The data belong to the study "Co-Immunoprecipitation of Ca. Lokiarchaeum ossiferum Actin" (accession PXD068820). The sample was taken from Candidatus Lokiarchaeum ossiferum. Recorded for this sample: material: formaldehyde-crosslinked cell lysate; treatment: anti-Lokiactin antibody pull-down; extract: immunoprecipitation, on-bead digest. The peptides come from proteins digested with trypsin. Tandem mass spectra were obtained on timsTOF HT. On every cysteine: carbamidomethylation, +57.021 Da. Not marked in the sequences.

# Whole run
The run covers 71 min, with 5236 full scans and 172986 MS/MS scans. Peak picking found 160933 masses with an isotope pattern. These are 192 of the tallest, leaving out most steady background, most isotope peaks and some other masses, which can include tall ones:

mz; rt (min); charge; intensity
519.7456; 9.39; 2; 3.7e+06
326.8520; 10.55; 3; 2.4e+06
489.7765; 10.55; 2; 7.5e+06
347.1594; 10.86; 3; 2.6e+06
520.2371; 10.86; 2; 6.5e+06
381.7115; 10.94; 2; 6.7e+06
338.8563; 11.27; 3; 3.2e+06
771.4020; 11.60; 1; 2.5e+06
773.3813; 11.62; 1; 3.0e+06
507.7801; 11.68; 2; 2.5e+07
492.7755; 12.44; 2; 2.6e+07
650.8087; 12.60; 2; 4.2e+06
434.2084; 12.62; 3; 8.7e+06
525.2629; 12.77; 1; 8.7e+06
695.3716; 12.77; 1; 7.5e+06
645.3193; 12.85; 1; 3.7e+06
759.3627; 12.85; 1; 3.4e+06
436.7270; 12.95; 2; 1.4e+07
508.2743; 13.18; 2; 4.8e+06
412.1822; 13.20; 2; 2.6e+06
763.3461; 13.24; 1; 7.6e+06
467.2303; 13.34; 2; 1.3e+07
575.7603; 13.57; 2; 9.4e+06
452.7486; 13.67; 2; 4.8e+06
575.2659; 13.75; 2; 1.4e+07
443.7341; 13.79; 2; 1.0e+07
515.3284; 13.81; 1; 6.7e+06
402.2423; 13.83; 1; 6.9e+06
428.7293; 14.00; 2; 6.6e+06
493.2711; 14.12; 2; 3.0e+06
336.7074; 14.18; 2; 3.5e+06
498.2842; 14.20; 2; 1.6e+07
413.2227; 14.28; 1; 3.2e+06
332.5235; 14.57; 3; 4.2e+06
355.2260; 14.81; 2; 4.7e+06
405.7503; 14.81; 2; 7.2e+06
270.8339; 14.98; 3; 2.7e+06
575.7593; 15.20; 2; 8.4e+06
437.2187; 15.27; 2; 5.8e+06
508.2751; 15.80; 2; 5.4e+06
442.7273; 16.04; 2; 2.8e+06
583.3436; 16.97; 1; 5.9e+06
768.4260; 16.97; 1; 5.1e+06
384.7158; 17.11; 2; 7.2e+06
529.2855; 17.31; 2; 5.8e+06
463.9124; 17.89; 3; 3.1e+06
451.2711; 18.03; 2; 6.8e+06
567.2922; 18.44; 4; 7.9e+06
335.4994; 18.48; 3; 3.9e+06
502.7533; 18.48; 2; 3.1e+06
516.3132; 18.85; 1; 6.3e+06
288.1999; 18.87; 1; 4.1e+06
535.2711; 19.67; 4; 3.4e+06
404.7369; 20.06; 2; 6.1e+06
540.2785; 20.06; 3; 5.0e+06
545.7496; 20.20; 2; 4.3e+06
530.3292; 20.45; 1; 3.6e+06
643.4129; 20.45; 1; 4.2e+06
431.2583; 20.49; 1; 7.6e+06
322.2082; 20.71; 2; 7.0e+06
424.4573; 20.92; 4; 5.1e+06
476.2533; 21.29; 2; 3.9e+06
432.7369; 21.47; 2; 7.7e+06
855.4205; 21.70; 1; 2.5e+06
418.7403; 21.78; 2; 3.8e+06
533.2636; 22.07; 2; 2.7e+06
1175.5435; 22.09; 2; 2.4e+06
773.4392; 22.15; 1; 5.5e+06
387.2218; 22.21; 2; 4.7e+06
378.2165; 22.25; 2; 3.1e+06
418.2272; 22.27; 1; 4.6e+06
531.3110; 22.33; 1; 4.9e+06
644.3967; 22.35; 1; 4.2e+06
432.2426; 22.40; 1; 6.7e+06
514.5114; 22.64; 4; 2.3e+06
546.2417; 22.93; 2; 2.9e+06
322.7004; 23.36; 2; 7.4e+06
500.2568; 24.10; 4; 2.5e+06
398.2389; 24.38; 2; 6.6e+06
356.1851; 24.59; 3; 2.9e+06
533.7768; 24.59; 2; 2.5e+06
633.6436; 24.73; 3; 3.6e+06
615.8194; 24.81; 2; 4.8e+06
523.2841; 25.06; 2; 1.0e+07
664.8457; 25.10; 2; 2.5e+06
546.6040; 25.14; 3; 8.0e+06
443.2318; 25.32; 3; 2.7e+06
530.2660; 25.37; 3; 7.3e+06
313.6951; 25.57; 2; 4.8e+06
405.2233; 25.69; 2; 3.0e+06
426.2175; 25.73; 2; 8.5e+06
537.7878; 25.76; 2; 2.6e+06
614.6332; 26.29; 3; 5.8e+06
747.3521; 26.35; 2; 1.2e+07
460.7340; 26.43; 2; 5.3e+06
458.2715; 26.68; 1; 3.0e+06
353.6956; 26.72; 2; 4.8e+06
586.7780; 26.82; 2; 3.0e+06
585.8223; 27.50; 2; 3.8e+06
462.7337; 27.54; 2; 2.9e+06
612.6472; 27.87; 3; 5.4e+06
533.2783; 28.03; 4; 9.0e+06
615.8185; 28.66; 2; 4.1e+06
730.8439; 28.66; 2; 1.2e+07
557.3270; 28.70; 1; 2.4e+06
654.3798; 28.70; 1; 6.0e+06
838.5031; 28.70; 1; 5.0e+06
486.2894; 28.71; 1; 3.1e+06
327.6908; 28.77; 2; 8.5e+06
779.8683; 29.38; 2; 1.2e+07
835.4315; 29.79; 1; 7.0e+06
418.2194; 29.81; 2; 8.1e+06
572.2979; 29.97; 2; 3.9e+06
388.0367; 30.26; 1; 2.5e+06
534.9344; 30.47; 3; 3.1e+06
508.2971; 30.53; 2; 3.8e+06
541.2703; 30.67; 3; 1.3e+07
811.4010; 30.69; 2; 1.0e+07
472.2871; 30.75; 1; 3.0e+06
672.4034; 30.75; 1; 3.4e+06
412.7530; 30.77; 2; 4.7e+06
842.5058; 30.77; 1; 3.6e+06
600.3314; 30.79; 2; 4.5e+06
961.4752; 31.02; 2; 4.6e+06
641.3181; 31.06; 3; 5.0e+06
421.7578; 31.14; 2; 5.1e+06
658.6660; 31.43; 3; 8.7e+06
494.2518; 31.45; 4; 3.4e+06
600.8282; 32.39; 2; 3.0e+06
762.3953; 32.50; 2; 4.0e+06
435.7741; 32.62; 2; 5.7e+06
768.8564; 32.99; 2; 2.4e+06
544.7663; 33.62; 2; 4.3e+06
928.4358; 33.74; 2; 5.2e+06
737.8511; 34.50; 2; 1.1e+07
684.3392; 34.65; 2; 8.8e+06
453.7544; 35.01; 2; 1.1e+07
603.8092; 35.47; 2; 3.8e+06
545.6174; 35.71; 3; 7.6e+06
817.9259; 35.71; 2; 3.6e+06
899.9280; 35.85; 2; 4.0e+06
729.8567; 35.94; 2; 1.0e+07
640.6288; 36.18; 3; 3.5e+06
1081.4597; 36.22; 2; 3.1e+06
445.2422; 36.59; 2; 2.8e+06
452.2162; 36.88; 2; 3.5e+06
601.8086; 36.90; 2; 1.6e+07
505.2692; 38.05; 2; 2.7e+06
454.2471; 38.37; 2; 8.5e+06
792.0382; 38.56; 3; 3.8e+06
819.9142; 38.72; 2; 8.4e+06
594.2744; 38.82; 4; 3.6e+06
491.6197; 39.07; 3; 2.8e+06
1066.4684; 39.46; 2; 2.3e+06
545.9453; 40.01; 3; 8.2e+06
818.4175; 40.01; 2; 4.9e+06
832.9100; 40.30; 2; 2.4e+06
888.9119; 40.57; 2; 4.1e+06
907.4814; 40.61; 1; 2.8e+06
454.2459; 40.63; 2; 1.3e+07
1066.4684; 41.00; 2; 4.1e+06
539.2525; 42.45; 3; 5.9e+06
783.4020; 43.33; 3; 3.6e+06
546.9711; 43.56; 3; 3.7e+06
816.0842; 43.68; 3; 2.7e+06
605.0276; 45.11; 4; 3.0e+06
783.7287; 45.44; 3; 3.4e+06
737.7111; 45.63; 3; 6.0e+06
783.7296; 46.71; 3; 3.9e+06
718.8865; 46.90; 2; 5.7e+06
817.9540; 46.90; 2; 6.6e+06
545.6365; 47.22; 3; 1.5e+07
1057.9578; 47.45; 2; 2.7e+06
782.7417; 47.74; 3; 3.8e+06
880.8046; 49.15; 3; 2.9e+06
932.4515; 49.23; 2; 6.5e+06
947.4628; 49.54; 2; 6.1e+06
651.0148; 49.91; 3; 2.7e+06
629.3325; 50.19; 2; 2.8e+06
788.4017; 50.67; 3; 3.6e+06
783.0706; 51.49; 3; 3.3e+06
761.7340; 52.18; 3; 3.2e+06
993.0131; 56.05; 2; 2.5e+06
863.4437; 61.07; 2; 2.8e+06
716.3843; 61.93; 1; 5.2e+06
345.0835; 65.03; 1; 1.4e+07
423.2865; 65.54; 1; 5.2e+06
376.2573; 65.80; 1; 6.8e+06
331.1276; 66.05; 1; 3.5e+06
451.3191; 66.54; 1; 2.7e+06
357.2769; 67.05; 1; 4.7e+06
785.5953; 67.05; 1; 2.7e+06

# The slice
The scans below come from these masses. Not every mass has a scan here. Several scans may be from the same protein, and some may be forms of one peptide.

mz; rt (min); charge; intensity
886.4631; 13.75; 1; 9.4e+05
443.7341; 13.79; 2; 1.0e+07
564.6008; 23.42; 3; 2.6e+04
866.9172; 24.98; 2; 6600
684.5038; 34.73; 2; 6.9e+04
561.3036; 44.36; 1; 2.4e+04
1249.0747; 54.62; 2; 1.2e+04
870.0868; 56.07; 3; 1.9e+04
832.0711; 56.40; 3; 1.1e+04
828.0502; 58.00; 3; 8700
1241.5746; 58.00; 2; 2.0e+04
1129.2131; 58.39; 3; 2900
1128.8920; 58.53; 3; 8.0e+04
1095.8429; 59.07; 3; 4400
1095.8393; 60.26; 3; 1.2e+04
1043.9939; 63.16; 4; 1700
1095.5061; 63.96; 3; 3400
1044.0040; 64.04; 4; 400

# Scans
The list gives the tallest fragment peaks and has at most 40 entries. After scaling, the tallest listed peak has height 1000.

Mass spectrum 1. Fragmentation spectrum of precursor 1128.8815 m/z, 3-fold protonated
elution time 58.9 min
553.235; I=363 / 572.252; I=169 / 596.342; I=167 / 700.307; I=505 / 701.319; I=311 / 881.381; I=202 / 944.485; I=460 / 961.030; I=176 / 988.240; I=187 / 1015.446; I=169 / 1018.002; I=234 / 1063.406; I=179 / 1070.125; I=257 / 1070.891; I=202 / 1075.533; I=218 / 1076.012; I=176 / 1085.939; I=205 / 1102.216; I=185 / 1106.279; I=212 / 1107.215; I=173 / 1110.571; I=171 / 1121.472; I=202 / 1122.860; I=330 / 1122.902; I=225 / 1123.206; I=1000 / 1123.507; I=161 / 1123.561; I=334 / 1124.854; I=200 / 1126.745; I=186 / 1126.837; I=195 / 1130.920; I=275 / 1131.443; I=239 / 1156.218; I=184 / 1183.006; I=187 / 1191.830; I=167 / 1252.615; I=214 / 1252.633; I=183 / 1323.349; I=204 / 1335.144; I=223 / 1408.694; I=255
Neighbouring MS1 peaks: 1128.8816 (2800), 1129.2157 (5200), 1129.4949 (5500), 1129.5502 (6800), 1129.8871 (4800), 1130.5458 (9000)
Explained peaks: 944.485 = y16^2 | 1018.002 = y17^2 +M[Oxidation] | 1252.633 = y21^2 | 881.381 = b7 | 1123.507 = b9 +EI | 553.235 = b5-H2O | 700.307 = b6-H2O | 1123.206 = parent-NH3^3
Best candidate: EQQNAFYEILNM[Oxidation]PNLNEEQRN[Deamidated]GFIQSLK (prob. 30%); or EQQNAFYEILNM[Oxidation]PN[Deamidated]LNEEQRNGFIQSLK (prob. 5%); or EQQNAFYEILNM[Oxidation]PNLN[Deamidated]EEQRNGFIQSLK (prob. 5%); or EQQNAFYEILNM[Oxidation]PNLNEEQ[Deamidated]RNGFIQSLK (prob. 5%)
From: Immunoglobulin G-binding protein A (spa, P38507, Staphylococcus aureus), a common contaminant, if the peptide is right

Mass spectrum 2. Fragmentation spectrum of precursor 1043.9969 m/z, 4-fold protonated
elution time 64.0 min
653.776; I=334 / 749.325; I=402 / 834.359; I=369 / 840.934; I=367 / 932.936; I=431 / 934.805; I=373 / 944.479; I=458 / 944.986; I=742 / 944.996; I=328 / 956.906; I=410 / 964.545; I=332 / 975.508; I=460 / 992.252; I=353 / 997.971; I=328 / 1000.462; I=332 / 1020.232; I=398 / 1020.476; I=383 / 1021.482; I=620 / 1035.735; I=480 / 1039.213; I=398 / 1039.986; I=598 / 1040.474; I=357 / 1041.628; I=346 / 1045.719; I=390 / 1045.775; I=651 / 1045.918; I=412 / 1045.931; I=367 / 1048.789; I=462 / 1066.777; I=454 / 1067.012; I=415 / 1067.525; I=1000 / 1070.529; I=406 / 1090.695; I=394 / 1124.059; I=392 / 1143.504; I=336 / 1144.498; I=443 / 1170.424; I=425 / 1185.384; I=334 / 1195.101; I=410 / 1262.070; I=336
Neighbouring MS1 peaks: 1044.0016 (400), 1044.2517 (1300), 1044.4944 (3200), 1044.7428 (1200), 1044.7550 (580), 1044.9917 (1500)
Explained peaks: nothing assigned
Best candidate: none found

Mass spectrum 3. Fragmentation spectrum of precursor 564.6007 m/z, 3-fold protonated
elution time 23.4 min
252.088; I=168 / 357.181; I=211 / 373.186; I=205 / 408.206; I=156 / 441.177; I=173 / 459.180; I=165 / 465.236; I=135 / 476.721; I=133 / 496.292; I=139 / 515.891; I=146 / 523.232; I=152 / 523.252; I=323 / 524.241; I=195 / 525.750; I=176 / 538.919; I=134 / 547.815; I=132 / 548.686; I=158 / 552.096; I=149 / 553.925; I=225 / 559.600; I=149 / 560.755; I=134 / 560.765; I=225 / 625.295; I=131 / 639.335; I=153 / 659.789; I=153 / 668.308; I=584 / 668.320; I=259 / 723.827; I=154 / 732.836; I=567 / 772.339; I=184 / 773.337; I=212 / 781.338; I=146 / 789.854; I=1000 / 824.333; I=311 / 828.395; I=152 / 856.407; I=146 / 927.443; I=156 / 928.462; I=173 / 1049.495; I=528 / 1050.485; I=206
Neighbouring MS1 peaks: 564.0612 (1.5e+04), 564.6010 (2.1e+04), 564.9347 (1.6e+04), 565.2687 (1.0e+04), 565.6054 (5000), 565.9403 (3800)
Explained peaks: 523.252 = y4 | 824.333 = y7 +ADN[Deamidated] | 476.721 = y8^2 +K | 1049.495 = y9 +P | 560.765 = y10^2 +A | 668.308 = y12^2 +SQ | 732.836 = y13^2 +E | 789.854 = y14^2 +N | 357.181 = b3 +LNE | 773.337 = b14^2 | 659.789 = y12-NH3^2 | 723.827 = y13-H2O^2 | 781.338 = y14-NH3^2 | 625.295 = b6-H2O | 459.180 = int. NESQ
Best candidate: LNESQAPKADN[Deamidated]NFN[Deamidated]K (prob. 50%); or LNESQAPKADN[Deamidated]N[Deamidated]FNK (prob. 40%); or LNESQAPKADNN[Deamidated]FN[Deamidated]K (prob. 10%)
From: Immunoglobulin G-binding protein A (spa, P38507, Staphylococcus aureus), a common contaminant

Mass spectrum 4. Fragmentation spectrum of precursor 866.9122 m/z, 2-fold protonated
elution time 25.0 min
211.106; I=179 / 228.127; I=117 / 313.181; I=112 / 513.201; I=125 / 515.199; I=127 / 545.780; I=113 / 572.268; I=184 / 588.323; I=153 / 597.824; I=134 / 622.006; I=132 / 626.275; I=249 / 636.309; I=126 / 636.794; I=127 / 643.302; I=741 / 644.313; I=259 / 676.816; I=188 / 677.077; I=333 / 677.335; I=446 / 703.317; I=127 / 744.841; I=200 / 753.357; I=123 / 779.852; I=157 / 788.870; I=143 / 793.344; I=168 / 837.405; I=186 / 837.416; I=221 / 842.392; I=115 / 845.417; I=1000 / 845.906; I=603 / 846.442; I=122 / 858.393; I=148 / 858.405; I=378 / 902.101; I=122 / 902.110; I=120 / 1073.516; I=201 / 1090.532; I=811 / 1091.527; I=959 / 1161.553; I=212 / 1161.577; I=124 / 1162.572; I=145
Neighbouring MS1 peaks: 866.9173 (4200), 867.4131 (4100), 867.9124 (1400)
Explained peaks: 636.309 = y5 | 1090.532 = y9 | 1161.553 = y10 +A | 753.357 = y13^2 +ESQ | 572.268 = b5 | 643.302 = b6 +A | 1073.516 = y9-NH3 | 636.794 = y11-NH3^2 | 744.841 = y13-NH3^2 | 211.106 = b2-NH3 | 626.275 = b6-NH3 | 858.405 = parent-NH3^2 | 1091.527 = y9 M+1
Best candidate: LNESQAPK[Carbamyl]ADNNFNK (prob. 30%)
From: Immunoglobulin G-binding protein A (spa, P38507, Staphylococcus aureus), a common contaminant, if the peptide is right

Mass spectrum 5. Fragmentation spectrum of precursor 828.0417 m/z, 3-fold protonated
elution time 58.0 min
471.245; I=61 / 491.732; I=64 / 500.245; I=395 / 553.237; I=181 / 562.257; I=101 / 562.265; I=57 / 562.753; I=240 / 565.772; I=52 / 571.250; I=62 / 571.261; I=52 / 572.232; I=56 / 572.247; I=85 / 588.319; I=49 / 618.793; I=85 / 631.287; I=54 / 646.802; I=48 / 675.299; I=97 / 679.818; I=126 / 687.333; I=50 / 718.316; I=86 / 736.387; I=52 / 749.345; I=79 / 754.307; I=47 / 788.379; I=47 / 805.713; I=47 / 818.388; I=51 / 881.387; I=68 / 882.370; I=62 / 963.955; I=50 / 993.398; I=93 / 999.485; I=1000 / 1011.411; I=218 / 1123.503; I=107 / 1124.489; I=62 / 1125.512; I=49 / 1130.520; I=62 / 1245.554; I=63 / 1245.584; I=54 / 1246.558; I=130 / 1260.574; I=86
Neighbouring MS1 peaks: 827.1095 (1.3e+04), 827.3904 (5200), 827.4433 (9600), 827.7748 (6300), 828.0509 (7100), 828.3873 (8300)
Explained peaks: 675.299 = y5 | 788.379 = y6 +L | 999.485 = y8 +PN | 500.245 = y8^2 | 1130.520 = y9 +M | 565.772 = y9^2 | 1245.554 = y10 +N[Deamidated] | 679.818 = y11^2 +L | 571.250 = b5 | 718.316 = b6 +F | 881.387 = b7 +Y | 1123.503 = b9 +EI | 491.732 = y8-NH3^2 | 553.237 = b5-H2O | 993.398 = b8-NH3 | 471.245 = int. EILN[Deamidated] | 572.247 = b5 M+1 | 1246.558 = y10 M+1
Best candidate: EQQNAFYEILN[Deamidated]MPNLNEEQR picked at isotope +1 (prob. 30%); or EQQN[Deamidated]AFYEILN[Deamidated]MPNLNEEQR (prob. 5%)
From: Immunoglobulin G-binding protein A (spa, P38507, Staphylococcus aureus), a common contaminant, if the peptide is right

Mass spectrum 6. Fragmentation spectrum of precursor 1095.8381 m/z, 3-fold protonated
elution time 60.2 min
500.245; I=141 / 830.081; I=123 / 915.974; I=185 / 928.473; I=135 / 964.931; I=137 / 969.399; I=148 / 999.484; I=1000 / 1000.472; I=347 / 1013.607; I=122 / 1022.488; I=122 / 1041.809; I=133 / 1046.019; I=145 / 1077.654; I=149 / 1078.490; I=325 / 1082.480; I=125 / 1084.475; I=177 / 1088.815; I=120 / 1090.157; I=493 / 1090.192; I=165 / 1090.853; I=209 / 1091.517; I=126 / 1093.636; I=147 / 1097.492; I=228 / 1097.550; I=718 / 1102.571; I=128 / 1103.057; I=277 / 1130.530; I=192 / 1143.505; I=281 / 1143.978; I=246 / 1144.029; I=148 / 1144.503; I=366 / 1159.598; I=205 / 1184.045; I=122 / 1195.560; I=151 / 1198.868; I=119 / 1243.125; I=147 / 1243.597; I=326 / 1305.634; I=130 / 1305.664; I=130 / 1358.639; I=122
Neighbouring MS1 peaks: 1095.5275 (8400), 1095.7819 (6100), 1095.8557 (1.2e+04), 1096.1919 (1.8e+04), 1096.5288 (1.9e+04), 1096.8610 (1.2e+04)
Explained peaks: 999.484 = y8 | 500.245 = y8^2 | 1130.530 = y9 +M | 1358.639 = y11 +LN[Deamidated] | 1143.505 = b19^2
Best candidate: ADNNFNKEQQNAFYEILN[Deamidated]MPNLNEEQR picked at isotope +1 (prob. 30%)
From: Immunoglobulin G-binding protein A (spa, P38507, Staphylococcus aureus), a common contaminant, if the peptide is right

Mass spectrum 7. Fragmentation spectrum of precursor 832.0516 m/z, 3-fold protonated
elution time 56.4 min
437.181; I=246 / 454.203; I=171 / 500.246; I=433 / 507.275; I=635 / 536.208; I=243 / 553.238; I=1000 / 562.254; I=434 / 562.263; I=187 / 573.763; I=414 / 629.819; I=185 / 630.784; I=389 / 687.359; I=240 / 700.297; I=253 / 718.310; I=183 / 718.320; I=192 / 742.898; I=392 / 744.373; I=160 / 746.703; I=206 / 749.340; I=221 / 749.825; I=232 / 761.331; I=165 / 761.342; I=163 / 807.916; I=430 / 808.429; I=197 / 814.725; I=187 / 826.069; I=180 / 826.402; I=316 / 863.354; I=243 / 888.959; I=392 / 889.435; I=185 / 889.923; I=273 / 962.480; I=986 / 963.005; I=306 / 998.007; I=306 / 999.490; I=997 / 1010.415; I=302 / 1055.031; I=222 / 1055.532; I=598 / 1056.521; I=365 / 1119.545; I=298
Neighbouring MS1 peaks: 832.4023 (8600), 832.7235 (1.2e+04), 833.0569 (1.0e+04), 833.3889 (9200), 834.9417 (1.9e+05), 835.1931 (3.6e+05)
Explained peaks: nothing assigned
Best candidate: none found

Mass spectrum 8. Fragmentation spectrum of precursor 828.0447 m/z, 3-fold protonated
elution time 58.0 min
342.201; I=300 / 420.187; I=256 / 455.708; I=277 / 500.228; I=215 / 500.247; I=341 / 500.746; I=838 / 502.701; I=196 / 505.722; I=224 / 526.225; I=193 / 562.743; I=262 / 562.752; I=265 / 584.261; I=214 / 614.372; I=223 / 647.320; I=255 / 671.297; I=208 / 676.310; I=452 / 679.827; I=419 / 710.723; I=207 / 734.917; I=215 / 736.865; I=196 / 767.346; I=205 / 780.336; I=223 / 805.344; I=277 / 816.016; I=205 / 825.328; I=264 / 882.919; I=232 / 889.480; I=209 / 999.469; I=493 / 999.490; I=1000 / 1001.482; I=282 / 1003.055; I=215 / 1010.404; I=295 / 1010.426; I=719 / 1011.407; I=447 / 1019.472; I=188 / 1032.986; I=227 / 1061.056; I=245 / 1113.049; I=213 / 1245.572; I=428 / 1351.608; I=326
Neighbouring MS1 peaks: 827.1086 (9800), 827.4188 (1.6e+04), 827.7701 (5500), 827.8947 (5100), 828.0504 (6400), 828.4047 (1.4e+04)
Explained peaks: nothing assigned
Best candidate: none found

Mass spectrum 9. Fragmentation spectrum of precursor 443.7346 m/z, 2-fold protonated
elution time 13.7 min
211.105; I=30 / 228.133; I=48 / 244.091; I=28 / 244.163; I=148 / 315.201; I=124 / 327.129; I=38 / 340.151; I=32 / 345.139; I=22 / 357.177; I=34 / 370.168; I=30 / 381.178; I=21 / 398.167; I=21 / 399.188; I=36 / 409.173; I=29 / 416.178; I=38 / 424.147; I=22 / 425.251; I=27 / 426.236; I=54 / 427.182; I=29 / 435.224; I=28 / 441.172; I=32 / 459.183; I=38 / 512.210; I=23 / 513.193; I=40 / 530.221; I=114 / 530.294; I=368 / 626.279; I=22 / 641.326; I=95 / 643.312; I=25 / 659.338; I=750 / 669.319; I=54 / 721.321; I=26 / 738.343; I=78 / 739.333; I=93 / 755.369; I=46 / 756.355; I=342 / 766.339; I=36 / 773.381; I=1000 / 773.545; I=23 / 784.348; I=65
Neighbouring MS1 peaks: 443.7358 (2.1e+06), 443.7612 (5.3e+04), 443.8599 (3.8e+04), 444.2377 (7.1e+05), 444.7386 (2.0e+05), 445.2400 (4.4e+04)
Explained peaks: 244.163 = y2 +PK | 315.201 = y3 +A | 530.294 = y5 +SQ | 659.338 = y6 +E | 773.381 = y7 +N | 228.133 = b2 +LN | 357.177 = b3 +E | 643.312 = b6 +SQA | 425.251 = y4-H2O | 426.236 = y4-NH3 | 641.326 = y6-H2O | 755.369 = y7-H2O | 756.355 = y7-NH3 | 211.105 = b2-NH3 | 340.151 = b3-NH3 | 427.182 = b4-NH3 | 626.279 = b6-NH3 | 435.224 = parent-NH3^2 | 244.091 = int. NE | 327.129 = int. ESQ-H2O | 345.139 = int. ESQ | 416.178 = int. ESQA | 459.183 = int. NESQ
Best candidate: LNESQAPK (prob. 99%)
From: Immunoglobulin G-binding protein A (spa, P38507, Staphylococcus aureus), a common contaminant

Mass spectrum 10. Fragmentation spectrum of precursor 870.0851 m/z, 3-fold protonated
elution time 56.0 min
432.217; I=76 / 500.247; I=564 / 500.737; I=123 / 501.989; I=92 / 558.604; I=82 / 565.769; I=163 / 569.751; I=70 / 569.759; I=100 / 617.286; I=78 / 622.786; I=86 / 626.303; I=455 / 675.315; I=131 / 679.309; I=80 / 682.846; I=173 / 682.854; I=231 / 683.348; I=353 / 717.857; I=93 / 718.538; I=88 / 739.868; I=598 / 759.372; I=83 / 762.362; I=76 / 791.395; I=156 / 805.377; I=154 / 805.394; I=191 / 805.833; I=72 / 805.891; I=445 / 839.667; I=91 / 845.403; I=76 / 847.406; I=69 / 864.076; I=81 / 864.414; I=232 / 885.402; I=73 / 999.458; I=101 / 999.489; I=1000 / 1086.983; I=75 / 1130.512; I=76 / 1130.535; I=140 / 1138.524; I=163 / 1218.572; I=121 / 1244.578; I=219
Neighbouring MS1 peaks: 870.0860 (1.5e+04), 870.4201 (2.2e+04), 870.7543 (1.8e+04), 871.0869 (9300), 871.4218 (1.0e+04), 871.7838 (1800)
Explained peaks: 432.217 = y3 +EQR | 675.315 = y5 +NE | 999.489 = y8 +PNL | 500.247 = y8^2 | 1130.535 = y9 +M | 565.769 = y9^2 | 1244.578 = y10 +N | 622.786 = y10^2 | 1138.524 = b9 | 569.759 = b9^2 | 626.303 = b10^2 +I | 682.846 = b11^2 +L | 739.868 = b12^2 +N | 805.394 = b13^2 +M | 885.402 = y7-NH3 | 791.395 = y13-H2O^2 | 845.403 = b14-NH3^2 | 864.076 = parent-H2O^3 | 864.414 = parent-NH3^3
Best candidate: KEQQNAFYEILNMPNLNEEQR (prob. 90%)
From: Immunoglobulin G-binding protein A (spa, P38507, Staphylococcus aureus), a common contaminant

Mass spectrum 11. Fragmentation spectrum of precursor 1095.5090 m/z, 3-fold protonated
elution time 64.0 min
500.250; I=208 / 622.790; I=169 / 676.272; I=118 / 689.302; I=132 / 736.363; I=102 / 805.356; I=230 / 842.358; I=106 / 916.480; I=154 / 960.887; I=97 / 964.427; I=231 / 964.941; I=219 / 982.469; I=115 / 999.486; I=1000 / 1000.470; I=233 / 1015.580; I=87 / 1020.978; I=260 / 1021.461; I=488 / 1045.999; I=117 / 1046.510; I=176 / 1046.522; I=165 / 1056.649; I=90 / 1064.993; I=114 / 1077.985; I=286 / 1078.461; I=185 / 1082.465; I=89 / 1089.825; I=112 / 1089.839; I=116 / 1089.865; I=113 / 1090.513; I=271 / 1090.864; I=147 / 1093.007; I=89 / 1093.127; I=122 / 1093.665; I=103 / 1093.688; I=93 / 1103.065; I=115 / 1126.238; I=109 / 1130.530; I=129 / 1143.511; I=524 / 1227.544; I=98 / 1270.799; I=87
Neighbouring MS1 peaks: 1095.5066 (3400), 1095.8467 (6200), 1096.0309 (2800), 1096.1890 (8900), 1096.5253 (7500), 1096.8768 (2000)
Explained peaks: 999.486 = y8 | 500.250 = y8^2 | 1130.530 = y9 +M | 622.790 = y10^2 +N | 676.272 = b6 | 964.427 = b16^2 | 1020.978 = b17^2 +L | 1077.985 = b18^2 +N | 1143.511 = b19^2 +M | 982.469 = y8-NH3 | 1227.544 = y10-NH3 | 1089.825 = parent-NH3^3
Best candidate: ADNNFNKEQQN[Deamidated]AFYEILNMPNLNEEQR (prob. 15%); or ADNNFNKEQQ[Deamidated]NAFYEILNMPNLNEEQR (prob. 10%); or ADNNFNKEQ[Deamidated]QNAFYEILNMPNLNEEQR (prob. 10%); or ADNN[Deamidated]FNKEQQNAFYEILNMPNLNEEQR (prob. 5%)
From: Immunoglobulin G-binding protein A (spa, P38507, Staphylococcus aureus), a common contaminant, if the peptide is right

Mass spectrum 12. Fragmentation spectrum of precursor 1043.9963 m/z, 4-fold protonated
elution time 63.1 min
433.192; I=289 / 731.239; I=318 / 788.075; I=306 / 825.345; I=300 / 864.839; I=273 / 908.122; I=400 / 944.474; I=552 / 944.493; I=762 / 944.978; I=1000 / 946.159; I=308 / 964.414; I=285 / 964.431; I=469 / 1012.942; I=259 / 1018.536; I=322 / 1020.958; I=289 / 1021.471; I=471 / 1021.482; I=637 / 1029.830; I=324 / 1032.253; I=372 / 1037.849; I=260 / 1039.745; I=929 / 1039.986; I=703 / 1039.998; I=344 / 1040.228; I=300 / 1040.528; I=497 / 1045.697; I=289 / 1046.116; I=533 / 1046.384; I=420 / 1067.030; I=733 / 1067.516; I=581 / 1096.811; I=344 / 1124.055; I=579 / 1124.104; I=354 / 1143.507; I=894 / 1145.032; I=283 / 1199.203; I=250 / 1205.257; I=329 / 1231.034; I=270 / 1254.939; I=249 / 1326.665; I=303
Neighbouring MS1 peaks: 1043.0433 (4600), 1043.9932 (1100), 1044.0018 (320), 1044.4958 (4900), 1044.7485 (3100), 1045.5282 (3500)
Explained peaks: nothing assigned
Best candidate: not identified

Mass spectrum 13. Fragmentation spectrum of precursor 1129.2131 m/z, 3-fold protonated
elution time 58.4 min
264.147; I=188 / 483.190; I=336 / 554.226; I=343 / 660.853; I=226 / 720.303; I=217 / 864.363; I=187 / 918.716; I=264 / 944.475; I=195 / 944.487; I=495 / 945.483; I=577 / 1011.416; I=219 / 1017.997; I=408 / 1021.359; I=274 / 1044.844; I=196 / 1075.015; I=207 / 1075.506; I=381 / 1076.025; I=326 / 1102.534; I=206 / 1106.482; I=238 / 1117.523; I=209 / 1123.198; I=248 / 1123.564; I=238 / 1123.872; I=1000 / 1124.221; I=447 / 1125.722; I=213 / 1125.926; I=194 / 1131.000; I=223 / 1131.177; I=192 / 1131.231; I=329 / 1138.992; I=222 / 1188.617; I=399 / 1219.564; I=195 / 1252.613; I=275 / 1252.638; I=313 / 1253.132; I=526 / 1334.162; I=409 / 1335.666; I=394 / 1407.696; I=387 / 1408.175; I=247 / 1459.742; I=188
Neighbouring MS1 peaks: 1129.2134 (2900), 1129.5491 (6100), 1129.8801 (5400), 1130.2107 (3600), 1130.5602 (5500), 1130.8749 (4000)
Explained peaks: 660.853 = y11^2 | 944.487 = y16^2 | 1017.997 = y17^2 +M[Oxidation] | 1075.015 = y18^2 +N | 1252.638 = y21^2 +EIL | 1334.162 = y22^2 +Y | 1407.696 = y23^2 +F | 1011.416 = b8 | 483.190 = b4-H2O | 554.226 = b5-H2O | 864.363 = b7-H2O | 1106.482 = b9-H2O | 1219.564 = b10-H2O | 1123.198 = parent-H2O^3 | 1253.132 = y21^2 M+1
Best candidate: EQQN[Deamidated]AFYEILNM[Oxidation]PNLNEEQRN[Deamidated]GFIQSLK (prob. 25%); or EQ[Deamidated]QNAFYEILNM[Oxidation]PNLNEEQRN[Deamidated]GFIQSLK (prob. 20%); or EQQ[Deamidated]NAFYEILNM[Oxidation]PNLNEEQRN[Deamidated]GFIQSLK (prob. 15%)
From: Immunoglobulin G-binding protein A (spa, P38507, Staphylococcus aureus), a common contaminant, if the peptide is right

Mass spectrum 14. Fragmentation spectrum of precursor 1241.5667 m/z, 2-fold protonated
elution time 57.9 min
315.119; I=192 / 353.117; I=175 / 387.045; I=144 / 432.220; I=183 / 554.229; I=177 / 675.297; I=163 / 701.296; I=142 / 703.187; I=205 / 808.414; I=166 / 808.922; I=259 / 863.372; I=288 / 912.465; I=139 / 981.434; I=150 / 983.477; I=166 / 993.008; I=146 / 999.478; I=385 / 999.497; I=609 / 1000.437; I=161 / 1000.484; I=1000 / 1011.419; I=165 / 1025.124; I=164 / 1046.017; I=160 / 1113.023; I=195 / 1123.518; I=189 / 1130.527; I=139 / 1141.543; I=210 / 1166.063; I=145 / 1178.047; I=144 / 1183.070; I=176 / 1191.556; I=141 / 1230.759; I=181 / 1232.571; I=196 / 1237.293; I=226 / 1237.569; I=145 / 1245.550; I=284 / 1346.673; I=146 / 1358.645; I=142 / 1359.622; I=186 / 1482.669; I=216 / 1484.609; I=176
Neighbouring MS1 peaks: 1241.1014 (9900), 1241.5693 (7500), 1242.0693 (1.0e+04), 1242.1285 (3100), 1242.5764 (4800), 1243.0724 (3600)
Explained peaks: 432.220 = y3 +EQR | 675.297 = y5 +NE | 999.478 = y8 +PNL | 1130.527 = y9 +M | 1245.550 = y10 +N[Deamidated] | 1358.645 = y11 +L | 1113.023 = y18^2 | 1011.419 = b8 | 1237.569 = b10 +IL | 554.229 = b5-H2O | 701.296 = b6-H2O | 1232.571 = parent-H2O^2
Best candidate: EQQN[Deamidated]AFYEILN[Deamidated]MPNLNEEQR (prob. 50%); or EQ[Deamidated]QNAFYEILN[Deamidated]MPNLNEEQR (prob. 20%); or EQQ[Deamidated]NAFYEILN[Deamidated]MPNLNEEQR (prob. 10%); or EQQNAFYEILN[Deamidated]MPNLNEEQR picked at isotope +1 (prob. 5%)
From: Immunoglobulin G-binding protein A (spa, P38507, Staphylococcus aureus), a common contaminant

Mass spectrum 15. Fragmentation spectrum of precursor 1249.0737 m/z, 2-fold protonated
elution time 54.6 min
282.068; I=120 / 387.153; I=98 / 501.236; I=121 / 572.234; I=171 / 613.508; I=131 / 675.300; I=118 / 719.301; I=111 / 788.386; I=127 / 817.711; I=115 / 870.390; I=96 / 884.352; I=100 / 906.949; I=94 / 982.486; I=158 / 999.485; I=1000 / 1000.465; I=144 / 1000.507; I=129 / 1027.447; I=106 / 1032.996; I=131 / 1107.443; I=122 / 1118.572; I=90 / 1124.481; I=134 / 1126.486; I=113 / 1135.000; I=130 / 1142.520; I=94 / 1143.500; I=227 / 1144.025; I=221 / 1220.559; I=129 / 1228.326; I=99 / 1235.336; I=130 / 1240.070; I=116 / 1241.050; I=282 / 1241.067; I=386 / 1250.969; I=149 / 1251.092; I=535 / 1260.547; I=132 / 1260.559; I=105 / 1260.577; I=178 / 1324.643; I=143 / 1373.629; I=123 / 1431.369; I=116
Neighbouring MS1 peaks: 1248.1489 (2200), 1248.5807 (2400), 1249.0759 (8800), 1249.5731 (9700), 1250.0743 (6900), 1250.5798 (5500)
Explained peaks: 675.300 = y5 | 788.386 = y6 +L | 999.485 = y8 +PN | 1260.559 = y10 +NM[Oxidation] | 1373.629 = y11 +L | 387.153 = b3 +EQ[Deamidated]Q | 572.234 = b5 +NA | 719.301 = b6 +F | 1124.481 = b9 +YEI | 1107.443 = b9-NH3 | 1220.559 = b10-NH3 | 1240.070 = parent-H2O^2
Best candidate: EQ[Deamidated]QNAFYEILNM[Oxidation]PNLNEEQR (prob. 55%); or EQQ[Deamidated]NAFYEILNM[Oxidation]PNLNEEQR (prob. 25%); or EQQN[Deamidated]AFYEILNM[Oxidation]PNLNEEQR (prob. 5%)
From: Immunoglobulin G-binding protein A (spa, P38507, Staphylococcus aureus), a common contaminant

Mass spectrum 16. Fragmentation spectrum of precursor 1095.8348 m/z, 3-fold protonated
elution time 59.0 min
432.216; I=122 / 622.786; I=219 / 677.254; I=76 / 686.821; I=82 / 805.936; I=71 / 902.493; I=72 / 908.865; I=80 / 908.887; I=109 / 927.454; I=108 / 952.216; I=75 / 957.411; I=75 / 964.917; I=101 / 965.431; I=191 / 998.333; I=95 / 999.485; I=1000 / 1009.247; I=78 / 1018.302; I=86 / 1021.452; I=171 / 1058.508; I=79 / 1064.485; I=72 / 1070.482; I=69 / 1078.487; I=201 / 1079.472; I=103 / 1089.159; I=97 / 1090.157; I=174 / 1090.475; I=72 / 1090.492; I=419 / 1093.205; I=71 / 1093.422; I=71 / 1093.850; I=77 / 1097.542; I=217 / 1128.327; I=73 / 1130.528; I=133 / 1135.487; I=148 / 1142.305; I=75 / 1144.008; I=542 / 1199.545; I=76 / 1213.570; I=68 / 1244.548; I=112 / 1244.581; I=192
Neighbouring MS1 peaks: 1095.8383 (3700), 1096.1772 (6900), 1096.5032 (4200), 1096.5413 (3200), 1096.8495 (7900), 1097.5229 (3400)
Explained peaks: 432.216 = y3 +EQR | 999.485 = y8 | 1130.528 = y9 +M | 1244.581 = y10 +N | 622.786 = y10^2 | 677.254 = b6 | 964.917 = b16^2 | 1021.452 = b17^2 +L | 1078.487 = b18^2 +N | 1144.008 = b19^2 +M | 1135.487 = b19-NH3^2 | 1090.157 = parent-NH3^3 | 1090.492 = parent-NH3^3 M+1
Best candidate: ADNN[Deamidated]FNKEQQN[Deamidated]AFYEILNMPNLNEEQR (prob. 10%); or ADN[Deamidated]NFNKEQQN[Deamidated]AFYEILNMPNLNEEQR (prob. 10%); or ADNNFN[Deamidated]KEQQN[Deamidated]AFYEILNMPNLNEEQR (prob. 5%); or ADNN[Deamidated]FNKEQQ[Deamidated]NAFYEILNMPNLNEEQR (prob. 5%)
From: Immunoglobulin G-binding protein A (spa, P38507, Staphylococcus aureus), a common contaminant, if the peptide is right

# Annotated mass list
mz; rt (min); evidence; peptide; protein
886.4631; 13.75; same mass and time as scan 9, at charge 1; LNESQAPK; spa of Staphylococcus aureus, a contaminant
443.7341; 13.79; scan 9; LNESQAPK; spa of Staphylococcus aureus, a contaminant
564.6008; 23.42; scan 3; LNESQAPKADN[Deamidated]NFN[Deamidated]K (site uncertain); spa of Staphylococcus aureus, a contaminant
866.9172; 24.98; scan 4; LNESQAPK[Carbamyl]ADNNFNK (only a guess); spa of Staphylococcus aureus, a contaminant, if the peptide is right
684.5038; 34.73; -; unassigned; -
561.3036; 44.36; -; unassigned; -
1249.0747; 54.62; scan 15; EQ[Deamidated]QNAFYEILNM[Oxidation]PNLNEEQR (site uncertain); spa of Staphylococcus aureus, a contaminant
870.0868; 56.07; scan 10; KEQQNAFYEILNMPNLNEEQR; spa of Staphylococcus aureus, a contaminant
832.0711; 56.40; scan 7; unassigned; -
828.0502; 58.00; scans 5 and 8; EQQNAFYEILN[Deamidated]MPNLNEEQR picked at isotope +1 (only a guess); spa of Staphylococcus aureus, a contaminant, if the peptide is right
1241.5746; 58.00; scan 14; EQQN[Deamidated]AFYEILN[Deamidated]MPNLNEEQR (modification uncertain); spa of Staphylococcus aureus, a contaminant
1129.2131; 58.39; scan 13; EQQN[Deamidated]AFYEILNM[Oxidation]PNLNEEQRN[Deamidated]GFIQSLK (only a guess); spa of Staphylococcus aureus, a contaminant, if the peptide is right
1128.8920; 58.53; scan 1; EQQNAFYEILNM[Oxidation]PNLNEEQRN[Deamidated]GFIQSLK (only a guess); spa of Staphylococcus aureus, a contaminant, if the peptide is right
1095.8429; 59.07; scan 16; ADNN[Deamidated]FNKEQQN[Deamidated]AFYEILNMPNLNEEQR (only a guess); spa of Staphylococcus aureus, a contaminant, if the peptide is right
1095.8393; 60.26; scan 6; ADNNFNKEQQNAFYEILN[Deamidated]MPNLNEEQR picked at isotope +1 (only a guess); spa of Staphylococcus aureus, a contaminant, if the peptide is right
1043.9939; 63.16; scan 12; unassigned; -
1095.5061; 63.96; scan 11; ADNNFNKEQQN[Deamidated]AFYEILNMPNLNEEQR (only a guess); spa of Staphylococcus aureus, a contaminant, if the peptide is right
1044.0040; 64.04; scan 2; unassigned; -

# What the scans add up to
- Scans 3, 9, 10, 14 and 15: 4 peptides of Immunoglobulin G-binding protein A (spa, P38507, Staphylococcus aureus), a common contaminant. These scans cover residues 146-180 of its 508 residues. Scans 1, 4, 5, 6, 11, 13 and 16 may belong here too.